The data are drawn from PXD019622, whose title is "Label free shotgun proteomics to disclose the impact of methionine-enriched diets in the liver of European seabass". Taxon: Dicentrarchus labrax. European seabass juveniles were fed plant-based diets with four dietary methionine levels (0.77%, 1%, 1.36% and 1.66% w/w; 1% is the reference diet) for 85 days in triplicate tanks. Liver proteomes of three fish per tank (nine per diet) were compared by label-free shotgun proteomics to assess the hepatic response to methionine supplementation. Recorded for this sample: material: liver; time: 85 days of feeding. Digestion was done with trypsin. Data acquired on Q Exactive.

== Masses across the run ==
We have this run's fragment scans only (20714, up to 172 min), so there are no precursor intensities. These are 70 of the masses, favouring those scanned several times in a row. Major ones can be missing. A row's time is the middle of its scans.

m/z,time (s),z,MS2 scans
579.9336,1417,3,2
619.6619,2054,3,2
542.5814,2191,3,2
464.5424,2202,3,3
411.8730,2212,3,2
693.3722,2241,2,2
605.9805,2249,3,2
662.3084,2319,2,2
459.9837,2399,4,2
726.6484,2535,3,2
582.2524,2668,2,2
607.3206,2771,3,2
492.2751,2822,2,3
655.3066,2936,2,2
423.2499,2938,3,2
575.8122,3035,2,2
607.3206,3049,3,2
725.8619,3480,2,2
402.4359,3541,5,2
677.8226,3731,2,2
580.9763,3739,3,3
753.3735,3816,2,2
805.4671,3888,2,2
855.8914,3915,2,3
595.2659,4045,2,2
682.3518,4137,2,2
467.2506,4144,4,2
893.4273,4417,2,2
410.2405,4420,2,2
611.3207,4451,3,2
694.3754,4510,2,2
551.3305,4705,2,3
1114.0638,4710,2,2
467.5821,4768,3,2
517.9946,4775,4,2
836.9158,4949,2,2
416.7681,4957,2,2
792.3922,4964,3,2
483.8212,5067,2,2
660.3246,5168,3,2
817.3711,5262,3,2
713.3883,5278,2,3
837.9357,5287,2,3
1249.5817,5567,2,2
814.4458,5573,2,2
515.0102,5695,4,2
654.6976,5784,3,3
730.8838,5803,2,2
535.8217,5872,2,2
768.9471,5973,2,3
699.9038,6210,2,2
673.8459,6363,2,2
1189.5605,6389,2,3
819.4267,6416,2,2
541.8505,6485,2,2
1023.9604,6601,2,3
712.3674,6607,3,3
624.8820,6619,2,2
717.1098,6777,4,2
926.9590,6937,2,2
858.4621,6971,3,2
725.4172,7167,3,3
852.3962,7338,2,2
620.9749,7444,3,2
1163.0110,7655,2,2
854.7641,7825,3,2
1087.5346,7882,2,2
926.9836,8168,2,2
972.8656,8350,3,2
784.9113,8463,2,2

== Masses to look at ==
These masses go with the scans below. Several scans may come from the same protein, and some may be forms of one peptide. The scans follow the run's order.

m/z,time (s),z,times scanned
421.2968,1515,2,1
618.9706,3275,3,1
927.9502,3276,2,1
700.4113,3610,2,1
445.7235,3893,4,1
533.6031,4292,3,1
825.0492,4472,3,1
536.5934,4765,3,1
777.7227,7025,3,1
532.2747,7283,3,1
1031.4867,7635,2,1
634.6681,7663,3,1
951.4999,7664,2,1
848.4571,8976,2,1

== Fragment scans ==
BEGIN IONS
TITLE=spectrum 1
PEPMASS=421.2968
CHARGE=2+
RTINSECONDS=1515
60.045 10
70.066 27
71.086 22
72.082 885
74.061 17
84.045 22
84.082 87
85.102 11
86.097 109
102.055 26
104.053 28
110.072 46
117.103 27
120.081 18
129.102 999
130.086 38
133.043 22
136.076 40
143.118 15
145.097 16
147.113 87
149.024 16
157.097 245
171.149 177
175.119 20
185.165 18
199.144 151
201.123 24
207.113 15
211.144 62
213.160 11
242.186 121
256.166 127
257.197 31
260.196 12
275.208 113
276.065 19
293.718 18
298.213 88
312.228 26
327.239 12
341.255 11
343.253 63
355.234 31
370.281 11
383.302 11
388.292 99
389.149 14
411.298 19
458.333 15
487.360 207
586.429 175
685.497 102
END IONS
Fragment annotation: y1+ = 147.113; y2+ = 275.208; y3+ = 388.292; y4+ = 487.360; y5+ = 586.429; y5++ = 293.718; y6+ = 685.497; y6++ = 343.253; b2+ = 157.097; b3+ = 256.166; b4+ = 355.234; y1-NH3+ = 130.086; y2-H2O+ = 257.197; y3-H2O+ = 370.281; a2+ = 129.102; a4+ = 327.239; int. VV-CO = 171.149; int. VL-CO = 185.165; int. VV = 199.144; int. VL = 213.160; int. LK = 242.186; int. VVV = 298.213; int. VVL = 312.228; int. VLK = 341.255; int. VVVL = 411.298; imm(V) = 72.082; imm(K-NH3) = 84.082; imm(L/I) = 86.097
Peptide call: GVVVVLKK
Confidence in the match: 99%
Other contenders: none

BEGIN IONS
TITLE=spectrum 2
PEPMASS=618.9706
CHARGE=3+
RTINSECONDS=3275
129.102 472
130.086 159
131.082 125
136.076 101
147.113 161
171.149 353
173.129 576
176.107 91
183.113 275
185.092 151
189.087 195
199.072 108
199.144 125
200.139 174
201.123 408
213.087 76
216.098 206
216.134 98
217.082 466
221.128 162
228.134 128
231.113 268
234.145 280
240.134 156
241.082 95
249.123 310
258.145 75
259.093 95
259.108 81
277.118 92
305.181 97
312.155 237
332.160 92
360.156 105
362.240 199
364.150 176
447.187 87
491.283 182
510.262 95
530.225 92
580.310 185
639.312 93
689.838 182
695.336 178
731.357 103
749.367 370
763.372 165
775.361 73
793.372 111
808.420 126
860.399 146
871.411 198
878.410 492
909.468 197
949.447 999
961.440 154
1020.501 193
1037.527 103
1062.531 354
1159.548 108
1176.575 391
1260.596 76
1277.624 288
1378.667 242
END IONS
Fragment annotation: y1+ = 147.113; y2+ = 234.145; y3+ = 362.240; y4+ = 491.283; y6+ = 749.367; y7+ = 878.410; y8+ = 949.447; y9+ = 1062.531; y10+ = 1176.575; y11+ = 1277.624; y11++ = 639.312; y12+ = 1378.667; y12++ = 689.838; y13++ = 763.372; y15++ = 871.411; b2+ = 201.123; b7+ = 793.372; y1-H2O+ = 129.102; y1-NH3+ = 130.086; y2-H2O+ = 216.134; y6-H2O+ = 731.357; y7-H2O+ = 860.399; y10-NH3+ = 1159.548; y11-NH3+ = 1260.596; b2-H2O+ = 183.113; b3-H2O+ = 312.155; b7-H2O+ = 775.361; a2+ = 173.129; int. SE-CO = 189.087; int. SE-H2O = 199.072; int. NL-CO = 200.139; int. TN = 216.098; int. SE = 217.082; int. FT-CO = 221.128; int. NL = 228.134; int. FT-H2O = 231.113; int. EK-H2O = 240.134; int. EE-H2O = 241.082; int. FT = 249.123; int. EK = 258.145; int. EE = 259.093; int. EF-H2O = 259.108; int. EF = 277.118; int. SEF = 364.150
Peptide call: ISEFTTNLAEEEEKSK
Confidence in the match: 99%
Other contenders: none

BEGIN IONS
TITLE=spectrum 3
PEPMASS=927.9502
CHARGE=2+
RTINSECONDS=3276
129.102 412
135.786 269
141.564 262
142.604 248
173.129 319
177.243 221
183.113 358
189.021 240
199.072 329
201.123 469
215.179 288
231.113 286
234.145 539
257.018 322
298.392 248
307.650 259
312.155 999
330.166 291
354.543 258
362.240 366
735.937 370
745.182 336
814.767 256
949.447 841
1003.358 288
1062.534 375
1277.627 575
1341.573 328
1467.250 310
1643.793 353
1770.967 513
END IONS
Same neutral mass as scan 2, in a different charge state and at about the same time. Shared peaks include scan 2's b2+, y2+, y3+, y8+, y9+ and y11+.
Fragment annotation: y2+ = 234.145; y3+ = 362.240; y8+ = 949.447; y9+ = 1062.534; y11+ = 1277.627; b2+ = 201.123; b3+ = 330.166; y1-H2O+ = 129.102; b2-H2O+ = 183.113; b3-H2O+ = 312.155; a2+ = 173.129
Peptide call: ISEFTTNLAEEEEKSK
Confidence in the match: 90%
Other contenders: none

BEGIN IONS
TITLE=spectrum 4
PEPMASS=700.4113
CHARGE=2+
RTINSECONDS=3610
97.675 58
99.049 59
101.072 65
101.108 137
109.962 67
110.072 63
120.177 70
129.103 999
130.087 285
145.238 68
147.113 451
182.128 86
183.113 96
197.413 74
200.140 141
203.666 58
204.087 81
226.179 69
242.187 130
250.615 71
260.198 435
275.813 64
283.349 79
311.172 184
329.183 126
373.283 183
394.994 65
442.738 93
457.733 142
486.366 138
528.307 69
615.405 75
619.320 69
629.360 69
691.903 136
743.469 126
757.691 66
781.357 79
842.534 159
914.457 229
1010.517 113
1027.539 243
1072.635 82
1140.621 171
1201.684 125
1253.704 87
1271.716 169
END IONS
Fragment annotation: y1+ = 147.113; y2+ = 260.198; y3+ = 373.283; y4+ = 486.366; y5+ = 615.405; y6+ = 743.469; y7+ = 842.534; y11+ = 1271.716; b2+ = 200.140; b3+ = 329.183; b8+ = 914.457; b8++ = 457.733; b9+ = 1027.539; b10+ = 1140.621; b11+ = 1253.704; y1-H2O+ = 129.103; y1-NH3+ = 130.087; y2-H2O+ = 242.187; b2-H2O+ = 182.128; b2-NH3+ = 183.113; b3-H2O+ = 311.172; b9-NH3+ = 1010.517; a1+ = 101.108; precursor-NH3++ = 691.903; imm(Q) = 101.072
Peptide call: KAETQVQELLLK
Confidence in the match: 99%
Other contenders: none

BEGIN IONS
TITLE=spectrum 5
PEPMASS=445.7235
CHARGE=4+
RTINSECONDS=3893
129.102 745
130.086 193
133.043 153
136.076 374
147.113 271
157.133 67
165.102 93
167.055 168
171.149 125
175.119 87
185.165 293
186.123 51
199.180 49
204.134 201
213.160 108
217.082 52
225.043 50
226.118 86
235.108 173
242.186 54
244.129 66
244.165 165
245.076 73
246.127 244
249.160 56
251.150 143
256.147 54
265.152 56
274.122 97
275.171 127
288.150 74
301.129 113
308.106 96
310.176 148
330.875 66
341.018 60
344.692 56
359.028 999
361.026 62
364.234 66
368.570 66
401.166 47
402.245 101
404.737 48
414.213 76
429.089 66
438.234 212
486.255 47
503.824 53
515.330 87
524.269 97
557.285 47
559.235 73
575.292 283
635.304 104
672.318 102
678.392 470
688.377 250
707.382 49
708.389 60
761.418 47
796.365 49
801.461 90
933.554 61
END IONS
Fragment annotation: y1+ = 147.113; y2+ = 204.134; y3+ = 275.171; y4+ = 438.234; y5+ = 575.292; y5++ = 288.150; y6+ = 688.377; y6++ = 344.692; y7+ = 801.461; b2+ = 242.186; b4+ = 486.255; b6+ = 672.318; y1-H2O+ = 129.102; y1-NH3+ = 130.086; y2-H2O+ = 186.123; int. IIH = 364.234; int. IHY = 414.213; imm(C(cam)) = 133.043; imm(Y) = 136.076
Peptide call: LKDEADFC[+57.0215]IIHYAGK
Confidence in the match: 99%
Other contenders: none

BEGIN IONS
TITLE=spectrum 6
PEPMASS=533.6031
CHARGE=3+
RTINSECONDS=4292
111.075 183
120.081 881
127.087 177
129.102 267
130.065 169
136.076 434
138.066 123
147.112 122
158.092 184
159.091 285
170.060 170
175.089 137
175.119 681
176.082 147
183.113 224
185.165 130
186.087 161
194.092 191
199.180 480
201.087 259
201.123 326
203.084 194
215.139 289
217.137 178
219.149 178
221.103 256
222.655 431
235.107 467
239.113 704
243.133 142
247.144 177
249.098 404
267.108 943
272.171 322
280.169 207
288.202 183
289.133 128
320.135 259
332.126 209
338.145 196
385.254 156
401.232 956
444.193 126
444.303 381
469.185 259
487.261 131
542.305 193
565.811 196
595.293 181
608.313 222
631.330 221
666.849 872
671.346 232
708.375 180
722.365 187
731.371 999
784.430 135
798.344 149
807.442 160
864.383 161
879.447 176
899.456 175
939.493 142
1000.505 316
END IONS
Fragment annotation: y1+ = 175.119; y2+ = 288.202; y3+ = 444.303; y3++ = 222.655; y4++ = 280.169; y6++ = 401.232; y9++ = 565.811; y10++ = 631.330; y11++ = 666.849; y12++ = 731.371; b2+ = 267.108; b3+ = 338.145; b4+ = 469.185; b7+ = 798.344; y1-NH3+ = 158.092; y4-NH3+ = 542.305; y5-NH3+ = 671.346; y6-NH3+ = 784.430; y7-NH3+ = 899.456; y8-NH3+ = 1000.505; y12-H2O++ = 722.365; b2-H2O+ = 249.098; b3-H2O+ = 320.135; a2+ = 239.113; int. AM-CO = 175.089; int. EA = 201.087; int. AM = 203.084; int. IT = 215.139; int. LE = 243.133; int. EAM = 332.126
Peptide call: HEAMITDLEDRLR
Confidence in the match: 99%
Other contenders: none

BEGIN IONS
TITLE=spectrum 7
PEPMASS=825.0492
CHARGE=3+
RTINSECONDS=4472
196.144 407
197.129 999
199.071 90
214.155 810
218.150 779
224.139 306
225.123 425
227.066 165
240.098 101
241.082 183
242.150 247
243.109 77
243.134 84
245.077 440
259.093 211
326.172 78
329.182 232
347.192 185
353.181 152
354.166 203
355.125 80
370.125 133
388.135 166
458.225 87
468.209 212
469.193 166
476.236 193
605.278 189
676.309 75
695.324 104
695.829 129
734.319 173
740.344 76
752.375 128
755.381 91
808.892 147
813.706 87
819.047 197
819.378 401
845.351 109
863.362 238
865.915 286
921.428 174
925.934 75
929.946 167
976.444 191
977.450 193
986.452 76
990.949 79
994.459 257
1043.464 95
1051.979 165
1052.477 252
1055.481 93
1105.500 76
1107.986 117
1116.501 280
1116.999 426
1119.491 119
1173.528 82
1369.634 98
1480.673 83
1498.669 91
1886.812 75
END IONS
Fragment annotation: y2+ = 218.150; y3+ = 347.192; y4+ = 476.236; y5+ = 605.278; y6+ = 734.319; y7+ = 863.362; y8+ = 976.444; y11++ = 695.324; y13++ = 808.892; y14++ = 865.915; y15++ = 929.946; y16++ = 994.459; y17++ = 1051.979; y18++ = 1116.501; b2+ = 242.150; b11+ = 1369.634; y3-H2O+ = 329.182; y4-H2O+ = 458.225; y7-H2O+ = 845.351; y15-NH3++ = 921.428; y17-NH3++ = 1043.464; y18-NH3++ = 1107.986; b2-H2O+ = 224.139; b2-NH3+ = 225.123; b3-H2O+ = 353.181; b3-NH3+ = 354.166; b4-H2O+ = 468.209; b4-NH3+ = 469.193; b11-H2O++ = 676.309; b12-NH3+ = 1480.673; b12-H2O++ = 740.344; b15-H2O++ = 925.934; b16-NH3++ = 990.949; b18-H2O++ = 1119.491; a2+ = 214.155; precursor-H2O+++ = 819.047; precursor-NH3+++ = 819.378; int. ED-H2O = 227.066; int. EE-H2O = 241.082; int. QN = 243.109; int. LE = 243.134; int. ED = 245.077; int. EE = 259.093; int. EEE-H2O = 370.125; int. EEE = 388.135; y11++ isotope = 695.829; y8+ isotope = 977.450; y17++ isotope = 1052.477; y18++ isotope = 1116.999
Peptide call: QLEDEQNNLREQLEEEEEAK
Confidence in the match: 99%
Other contenders: none

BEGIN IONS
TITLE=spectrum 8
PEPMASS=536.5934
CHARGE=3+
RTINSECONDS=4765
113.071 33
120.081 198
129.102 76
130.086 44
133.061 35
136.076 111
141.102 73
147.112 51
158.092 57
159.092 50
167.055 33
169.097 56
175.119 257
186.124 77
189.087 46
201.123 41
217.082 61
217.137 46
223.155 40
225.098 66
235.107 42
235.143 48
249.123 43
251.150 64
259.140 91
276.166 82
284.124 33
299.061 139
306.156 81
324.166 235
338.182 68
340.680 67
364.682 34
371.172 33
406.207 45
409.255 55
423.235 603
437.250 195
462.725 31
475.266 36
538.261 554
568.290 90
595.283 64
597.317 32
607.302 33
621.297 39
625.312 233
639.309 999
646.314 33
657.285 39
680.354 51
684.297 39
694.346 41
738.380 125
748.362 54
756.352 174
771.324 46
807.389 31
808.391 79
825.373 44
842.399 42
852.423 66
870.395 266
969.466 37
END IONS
Fragment annotation: y1+ = 175.119; y2+ = 276.166; y3+ = 423.235; y4+ = 538.261; y5+ = 639.309; y6+ = 738.380; y7+ = 852.423; b3+ = 324.166; b4+ = 437.250; b5+ = 568.290; b6+ = 625.312; b7+ = 756.352; b8+ = 870.395; b9+ = 969.466; y1-NH3+ = 158.092; y2-NH3+ = 259.140; y3-NH3+ = 406.207; y5-H2O+ = 621.297; b2-H2O+ = 169.097; b3-H2O+ = 306.156; b6-H2O+ = 607.302; a4+ = 409.255; a6+ = 597.317; a8+ = 842.399; int. TD-CO = 189.087; int. VT = 201.123; int. TD = 217.082; int. HL-CO = 223.155; int. SH = 225.098; int. FT = 249.123; int. HL = 251.150; int. SHL = 338.182; imm(F) = 120.081
Peptide call: VSHLMGMNVTDFTR
Confidence in the match: 99%
Other contenders: none

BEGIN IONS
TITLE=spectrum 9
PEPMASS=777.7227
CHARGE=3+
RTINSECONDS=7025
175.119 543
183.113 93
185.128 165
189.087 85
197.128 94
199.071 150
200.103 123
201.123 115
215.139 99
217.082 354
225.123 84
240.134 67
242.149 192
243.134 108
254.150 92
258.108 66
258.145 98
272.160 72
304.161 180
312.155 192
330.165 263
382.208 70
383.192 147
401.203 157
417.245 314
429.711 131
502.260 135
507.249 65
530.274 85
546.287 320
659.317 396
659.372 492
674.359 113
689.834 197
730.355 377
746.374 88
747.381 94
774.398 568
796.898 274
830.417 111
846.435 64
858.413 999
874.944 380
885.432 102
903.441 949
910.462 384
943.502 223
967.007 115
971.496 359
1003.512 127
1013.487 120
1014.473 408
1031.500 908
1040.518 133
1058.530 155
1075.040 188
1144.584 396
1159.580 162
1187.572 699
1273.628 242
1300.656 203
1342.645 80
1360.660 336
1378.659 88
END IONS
Fragment annotation: y1+ = 175.119; y2+ = 304.161; y3+ = 417.245; y4+ = 546.287; y5+ = 659.372; y6+ = 774.398; y7+ = 903.441; y8+ = 1031.500; y9+ = 1144.584; y10+ = 1273.628; y11+ = 1360.660; b4+ = 530.274; b5+ = 659.317; b5++ = 330.165; b6+ = 730.355; b7+ = 858.413; b7++ = 429.711; b8+ = 971.496; b9+ = 1058.530; b10+ = 1187.572; b11+ = 1300.656; y7-H2O+ = 885.432; y8-H2O+ = 1013.487; y8-NH3+ = 1014.473; y8-H2O++ = 507.249; y11-H2O+ = 1342.645; b3-NH3+ = 382.208; b9-H2O+ = 1040.518; a7+ = 830.417; a8+ = 943.502; a10+ = 1159.580; int. LS-H2O = 183.113; int. SE-CO = 189.087; int. SE-H2O = 199.071; int. AQ = 200.103; int. LS = 201.123; int. EL-CO = 215.139; int. SE = 217.082; int. EL-H2O = 225.123; int. QL = 242.149; int. EL = 243.134; int. QE = 258.108
Peptide call: IREMEAQLSELQEDLELER
Confidence in the match: 99%
Other contenders: none

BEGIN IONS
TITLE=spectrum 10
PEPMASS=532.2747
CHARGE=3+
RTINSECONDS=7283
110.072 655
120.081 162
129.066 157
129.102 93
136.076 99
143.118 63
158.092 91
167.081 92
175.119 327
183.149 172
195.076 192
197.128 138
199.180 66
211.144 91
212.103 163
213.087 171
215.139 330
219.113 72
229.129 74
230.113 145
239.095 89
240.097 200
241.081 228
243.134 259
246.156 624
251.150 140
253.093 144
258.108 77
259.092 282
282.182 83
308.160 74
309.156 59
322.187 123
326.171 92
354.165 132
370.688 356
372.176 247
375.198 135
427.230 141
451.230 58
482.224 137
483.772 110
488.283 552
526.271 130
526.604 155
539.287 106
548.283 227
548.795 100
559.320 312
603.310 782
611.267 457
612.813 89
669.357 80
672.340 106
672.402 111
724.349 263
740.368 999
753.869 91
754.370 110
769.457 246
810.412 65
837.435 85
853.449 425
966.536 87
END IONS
Fragment annotation: y1+ = 175.119; y2+ = 246.156; y3+ = 375.198; y4+ = 488.283; y5+ = 603.310; y6+ = 740.368; y6++ = 370.688; y7+ = 853.449; y7++ = 427.230; y8+ = 966.536; y8++ = 483.772; y10++ = 612.813; y11++ = 669.357; b2+ = 258.108; y1-NH3+ = 158.092; y2-NH3+ = 229.129; y9-H2O++ = 539.287; b2-H2O+ = 240.097; b2-NH3+ = 241.081; b3-NH3+ = 354.165; b4-H2O+ = 482.224; b5-H2O+ = 611.267; b6-H2O+ = 724.349; b7-H2O+ = 837.435; a2+ = 230.113; precursor-H2O+++ = 526.271; int. EL-CO = 215.139; int. EL = 243.134; int. LH = 251.150; int. HD = 253.093; int. EE = 259.092; int. ELE = 372.176; imm(H) = 110.072; precursor-H2O+++ isotope = 526.604
Peptide call: QELEEILHDLEAR
Confidence in the match: 99%
Other contenders: none

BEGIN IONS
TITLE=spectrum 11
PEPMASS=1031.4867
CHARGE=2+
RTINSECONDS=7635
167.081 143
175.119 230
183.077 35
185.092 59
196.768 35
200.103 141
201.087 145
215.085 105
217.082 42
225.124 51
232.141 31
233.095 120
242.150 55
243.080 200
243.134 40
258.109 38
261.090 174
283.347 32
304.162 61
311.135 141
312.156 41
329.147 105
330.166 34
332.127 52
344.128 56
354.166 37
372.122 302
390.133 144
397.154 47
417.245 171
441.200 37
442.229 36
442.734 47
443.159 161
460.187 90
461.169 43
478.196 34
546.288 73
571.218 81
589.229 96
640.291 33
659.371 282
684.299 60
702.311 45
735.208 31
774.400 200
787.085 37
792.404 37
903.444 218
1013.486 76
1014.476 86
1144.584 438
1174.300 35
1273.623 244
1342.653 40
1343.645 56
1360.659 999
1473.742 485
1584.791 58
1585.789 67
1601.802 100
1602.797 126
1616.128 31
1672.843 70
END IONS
Relative to scan 9, this peptide measures about 269.19 Da lighter. Recurring here: scan 9's y3+, y4+, y5+, y6+, y7+, y9+, y10+ and y11+. Shifted by that mass: scan 9's b4+ to 261.090 (b2+ here), b5+ to 390.133 (b3+ here), b6+ to 461.169 (b4+ here), b7+ to 589.229 (b5+ here), b8+ to 702.311 (b6+ here).
Fragment annotation: y1+ = 175.119; y2+ = 304.162; y3+ = 417.245; y4+ = 546.288; y5+ = 659.371; y6+ = 774.400; y7+ = 903.444; y9+ = 1144.584; y10+ = 1273.623; y11+ = 1360.659; y12+ = 1473.742; y13+ = 1601.802; y14+ = 1672.843; b2+ = 261.090; b3+ = 390.133; b4+ = 461.169; b5+ = 589.229; b6+ = 702.311; y8-H2O+ = 1013.486; y8-NH3+ = 1014.476; y11-H2O+ = 1342.653; y13-H2O++ = 792.404; b2-H2O+ = 243.080; b3-H2O+ = 372.122; b4-H2O+ = 443.159; b5-H2O+ = 571.218; b6-H2O+ = 684.299; a2+ = 233.095; int. EA-H2O = 183.077; int. AQ = 200.103; int. EA = 201.087; int. SE = 217.082; int. EL-H2O = 225.124; int. QL = 242.150; int. EL = 243.134; int. QE = 258.109; int. EAQ-H2O = 311.135; int. LSE-H2O = 312.156; int. EAQ = 329.147; int. LSE = 330.166; int. MEA = 332.127; int. EAQL = 442.229; int. MEAQ = 460.187; y11-H2O+ isotope = 1343.645; y13+ isotope = 1602.797
Peptide call: EMEAQLSELQEDLELER
Confidence in the match: 99%
Other contenders: none

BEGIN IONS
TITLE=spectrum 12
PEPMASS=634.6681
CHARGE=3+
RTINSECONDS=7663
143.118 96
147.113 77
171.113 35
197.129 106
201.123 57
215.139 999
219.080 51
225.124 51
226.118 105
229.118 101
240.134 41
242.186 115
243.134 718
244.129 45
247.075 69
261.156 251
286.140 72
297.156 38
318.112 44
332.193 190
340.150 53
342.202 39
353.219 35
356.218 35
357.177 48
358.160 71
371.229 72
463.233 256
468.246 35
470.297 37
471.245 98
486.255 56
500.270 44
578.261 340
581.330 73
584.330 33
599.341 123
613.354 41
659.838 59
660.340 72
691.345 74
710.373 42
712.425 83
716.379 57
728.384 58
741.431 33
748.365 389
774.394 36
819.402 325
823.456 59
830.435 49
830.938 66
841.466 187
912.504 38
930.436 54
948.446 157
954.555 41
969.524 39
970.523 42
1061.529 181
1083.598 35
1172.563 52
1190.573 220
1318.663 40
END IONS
Fragment annotation: y1+ = 147.113; y2+ = 261.156; y3+ = 332.193; y4+ = 463.233; y5+ = 578.261; y6+ = 691.345; y7+ = 748.365; y8+ = 819.402; y9+ = 948.446; y10+ = 1061.529; y11+ = 1190.573; y12+ = 1318.663; y12++ = 659.838; y13++ = 716.379; y15++ = 830.435; b2+ = 243.134; b3+ = 356.218; b4+ = 471.245; b5+ = 584.330; b6+ = 712.425; b7+ = 841.466; b8+ = 954.555; b9+ = 1083.598; y2-NH3+ = 244.129; y9-H2O+ = 930.436; y11-H2O+ = 1172.563; b2-H2O+ = 225.124; b7-H2O+ = 823.456; a2+ = 215.139; int. GI-CO = 143.118; int. GI = 171.113; int. LD-CO = 201.123; int. DM-CO = 219.080; int. LD = 229.118; int. LK = 242.186; int. DM = 247.075; int. GID = 286.140; int. DMA = 318.112; int. ELD-H2O = 340.150; int. LDL = 342.202; int. LKE-H2O = 353.219; int. AGID = 357.177; int. ELD = 358.160; int. LKE = 371.229; int. LDLK = 470.297; int. DLKE = 486.255; int. KELE = 500.270; y12++ isotope = 660.340; y15++ isotope = 830.938
Peptide call: LELDLKELEAGIDMANK
Confidence in the match: 99%
Other contenders: none

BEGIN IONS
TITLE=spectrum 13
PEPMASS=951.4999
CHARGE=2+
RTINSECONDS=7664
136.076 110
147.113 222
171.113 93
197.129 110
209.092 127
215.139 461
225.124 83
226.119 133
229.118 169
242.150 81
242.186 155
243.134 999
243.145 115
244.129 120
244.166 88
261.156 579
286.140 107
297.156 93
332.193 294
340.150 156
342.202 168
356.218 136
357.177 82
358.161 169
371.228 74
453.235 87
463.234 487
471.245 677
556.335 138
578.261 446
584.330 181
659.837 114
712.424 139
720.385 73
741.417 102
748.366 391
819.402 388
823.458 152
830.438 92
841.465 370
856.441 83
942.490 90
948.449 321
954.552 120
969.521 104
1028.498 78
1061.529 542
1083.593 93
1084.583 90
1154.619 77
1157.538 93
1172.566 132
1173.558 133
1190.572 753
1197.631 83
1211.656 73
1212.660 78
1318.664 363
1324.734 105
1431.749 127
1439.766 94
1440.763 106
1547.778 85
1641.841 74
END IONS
The same neutral mass as scan 12, at another charge and at about the same time. Shared peaks include that scan's y7+, y8+, y9+, y10+, y11+, y12+, y12++ and y15++.
Fragment annotation: y1+ = 147.113; y2+ = 261.156; y3+ = 332.193; y4+ = 463.234; y5+ = 578.261; y7+ = 748.366; y8+ = 819.402; y9+ = 948.449; y10+ = 1061.529; y11+ = 1190.572; y12+ = 1318.664; y12++ = 659.837; y13+ = 1431.749; y15++ = 830.438; b2+ = 243.134; b3+ = 356.218; b4+ = 471.245; b5+ = 584.330; b6+ = 712.424; b7+ = 841.465; b8+ = 954.552; b9+ = 1083.593; b11+ = 1211.656; b12+ = 1324.734; b13+ = 1439.766; b13++ = 720.385; b15+ = 1641.841; y2-H2O+ = 243.145; y2-NH3+ = 244.129; y11-H2O+ = 1172.566; b2-H2O+ = 225.124; b4-H2O+ = 453.235; b7-H2O+ = 823.458; a2+ = 215.139; a5+ = 556.335; precursor-H2O++ = 942.490; int. GI = 171.113; int. LD = 229.118; int. AGI = 242.150; int. LK = 242.186; int. GID = 286.140; int. ELD-H2O = 340.150; int. LDL = 342.202; int. AGID = 357.177; int. ELD = 358.161; int. LKE = 371.228; b11+ isotope = 1212.660; b13+ isotope = 1440.763
Peptide call: LELDLKELEAGIDMANK
Confidence in the match: 99%
Other contenders: none

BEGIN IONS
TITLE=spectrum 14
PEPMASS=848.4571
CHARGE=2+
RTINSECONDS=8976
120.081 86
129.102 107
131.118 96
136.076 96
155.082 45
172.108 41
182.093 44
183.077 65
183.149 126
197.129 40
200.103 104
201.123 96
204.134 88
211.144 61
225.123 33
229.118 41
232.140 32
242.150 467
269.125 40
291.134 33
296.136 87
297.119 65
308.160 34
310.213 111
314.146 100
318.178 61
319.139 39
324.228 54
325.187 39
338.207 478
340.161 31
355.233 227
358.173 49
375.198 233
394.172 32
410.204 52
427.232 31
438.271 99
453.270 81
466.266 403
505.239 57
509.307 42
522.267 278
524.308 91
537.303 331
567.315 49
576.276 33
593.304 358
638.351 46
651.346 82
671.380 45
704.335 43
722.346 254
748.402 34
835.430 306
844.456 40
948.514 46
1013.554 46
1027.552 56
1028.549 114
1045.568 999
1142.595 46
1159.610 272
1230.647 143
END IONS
Fragment annotation: y2+ = 204.134; y3+ = 318.178; y4+ = 375.198; y5+ = 522.267; y6+ = 593.304; y7+ = 722.346; y8+ = 835.430; y9+ = 948.514; y10+ = 1045.568; y11+ = 1159.610; y12+ = 1230.647; b2+ = 225.123; b3+ = 338.207; b4+ = 466.266; b5+ = 537.303; b6+ = 651.346; b7+ = 748.402; y1-H2O+ = 129.102; y4-NH3+ = 358.173; y5-NH3+ = 505.239; y6-NH3+ = 576.276; y7-H2O+ = 704.335; y10-H2O+ = 1027.552; y10-NH3+ = 1028.549; b8-NH3+ = 844.456; a2+ = 197.129; a3+ = 310.213; a4+ = 438.271; a5+ = 509.307; int. QA-CO = 172.108; int. PI-CO = 183.149; int. QA = 200.103; int. PI = 211.144; int. LQ = 242.150; int. QAN = 314.146; int. FGN = 319.139; int. PIL = 324.228; int. NPI = 325.187; int. LLQ = 355.233; int. LQAN = 427.232; int. PILE = 453.270; int. PILEA = 524.308; int. PILEAF = 671.380; imm(F) = 120.081
Peptide call: [-17.0265]-QLLQANPILEAFGNGK
Confidence in the match: 99%
Other contenders: none

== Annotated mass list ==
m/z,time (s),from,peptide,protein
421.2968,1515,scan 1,GVVVVLKK,rpl28
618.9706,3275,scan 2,ISEFTTNLAEEEEKSK,Myosin-9 (A0A8C4IEF8)
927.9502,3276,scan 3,ISEFTTNLAEEEEKSK,Myosin-9 (A0A8C4IEF8)
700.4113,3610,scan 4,KAETQVQELLLK,Myosin-9 (A0A8C4IEF8)
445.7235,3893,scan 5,LKDEADFC[+57.0215]IIHYAGK,Myosin-9 (A0A8C4IEF8)
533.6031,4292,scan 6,HEAMITDLEDRLR,Myosin-9 (A0A8C4IEF8)
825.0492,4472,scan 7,QLEDEQNNLREQLEEEEEAK,Myosin-9 (A0A8C4IEF8)
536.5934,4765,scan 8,VSHLMGMNVTDFTR,Myosin-9 (A0A8C4IEF8)
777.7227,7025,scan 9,IREMEAQLSELQEDLELER,Myosin-9 (A0A8C4IEF8)
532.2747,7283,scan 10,QELEEILHDLEAR,Myosin-9 (A0A8C4IEF8)
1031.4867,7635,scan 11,EMEAQLSELQEDLELER,Myosin-9 (A0A8C4IEF8)
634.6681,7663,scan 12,LELDLKELEAGIDMANK,Myosin-9 (A0A8C4IEF8)
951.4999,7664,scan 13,LELDLKELEAGIDMANK,Myosin-9 (A0A8C4IEF8)
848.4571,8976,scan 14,[-17.0265]-QLLQANPILEAFGNGK,Myosin-9 (A0A8C4IEF8)

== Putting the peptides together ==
- Scans 2, 3, 4, 5, 6, 7, 8, 9, 10, 11, 12, 13 and 14: 11 peptides of Myosin-9 (LOC127357124, A0A8C4IEF8). These scans cover residues 215-230, 379-392, 567-581, 914-926, 1004-1019, 1028-1040, 1109-1127, 1252-1263, 1336-1355 and 1618-1634 of its 1960 residues.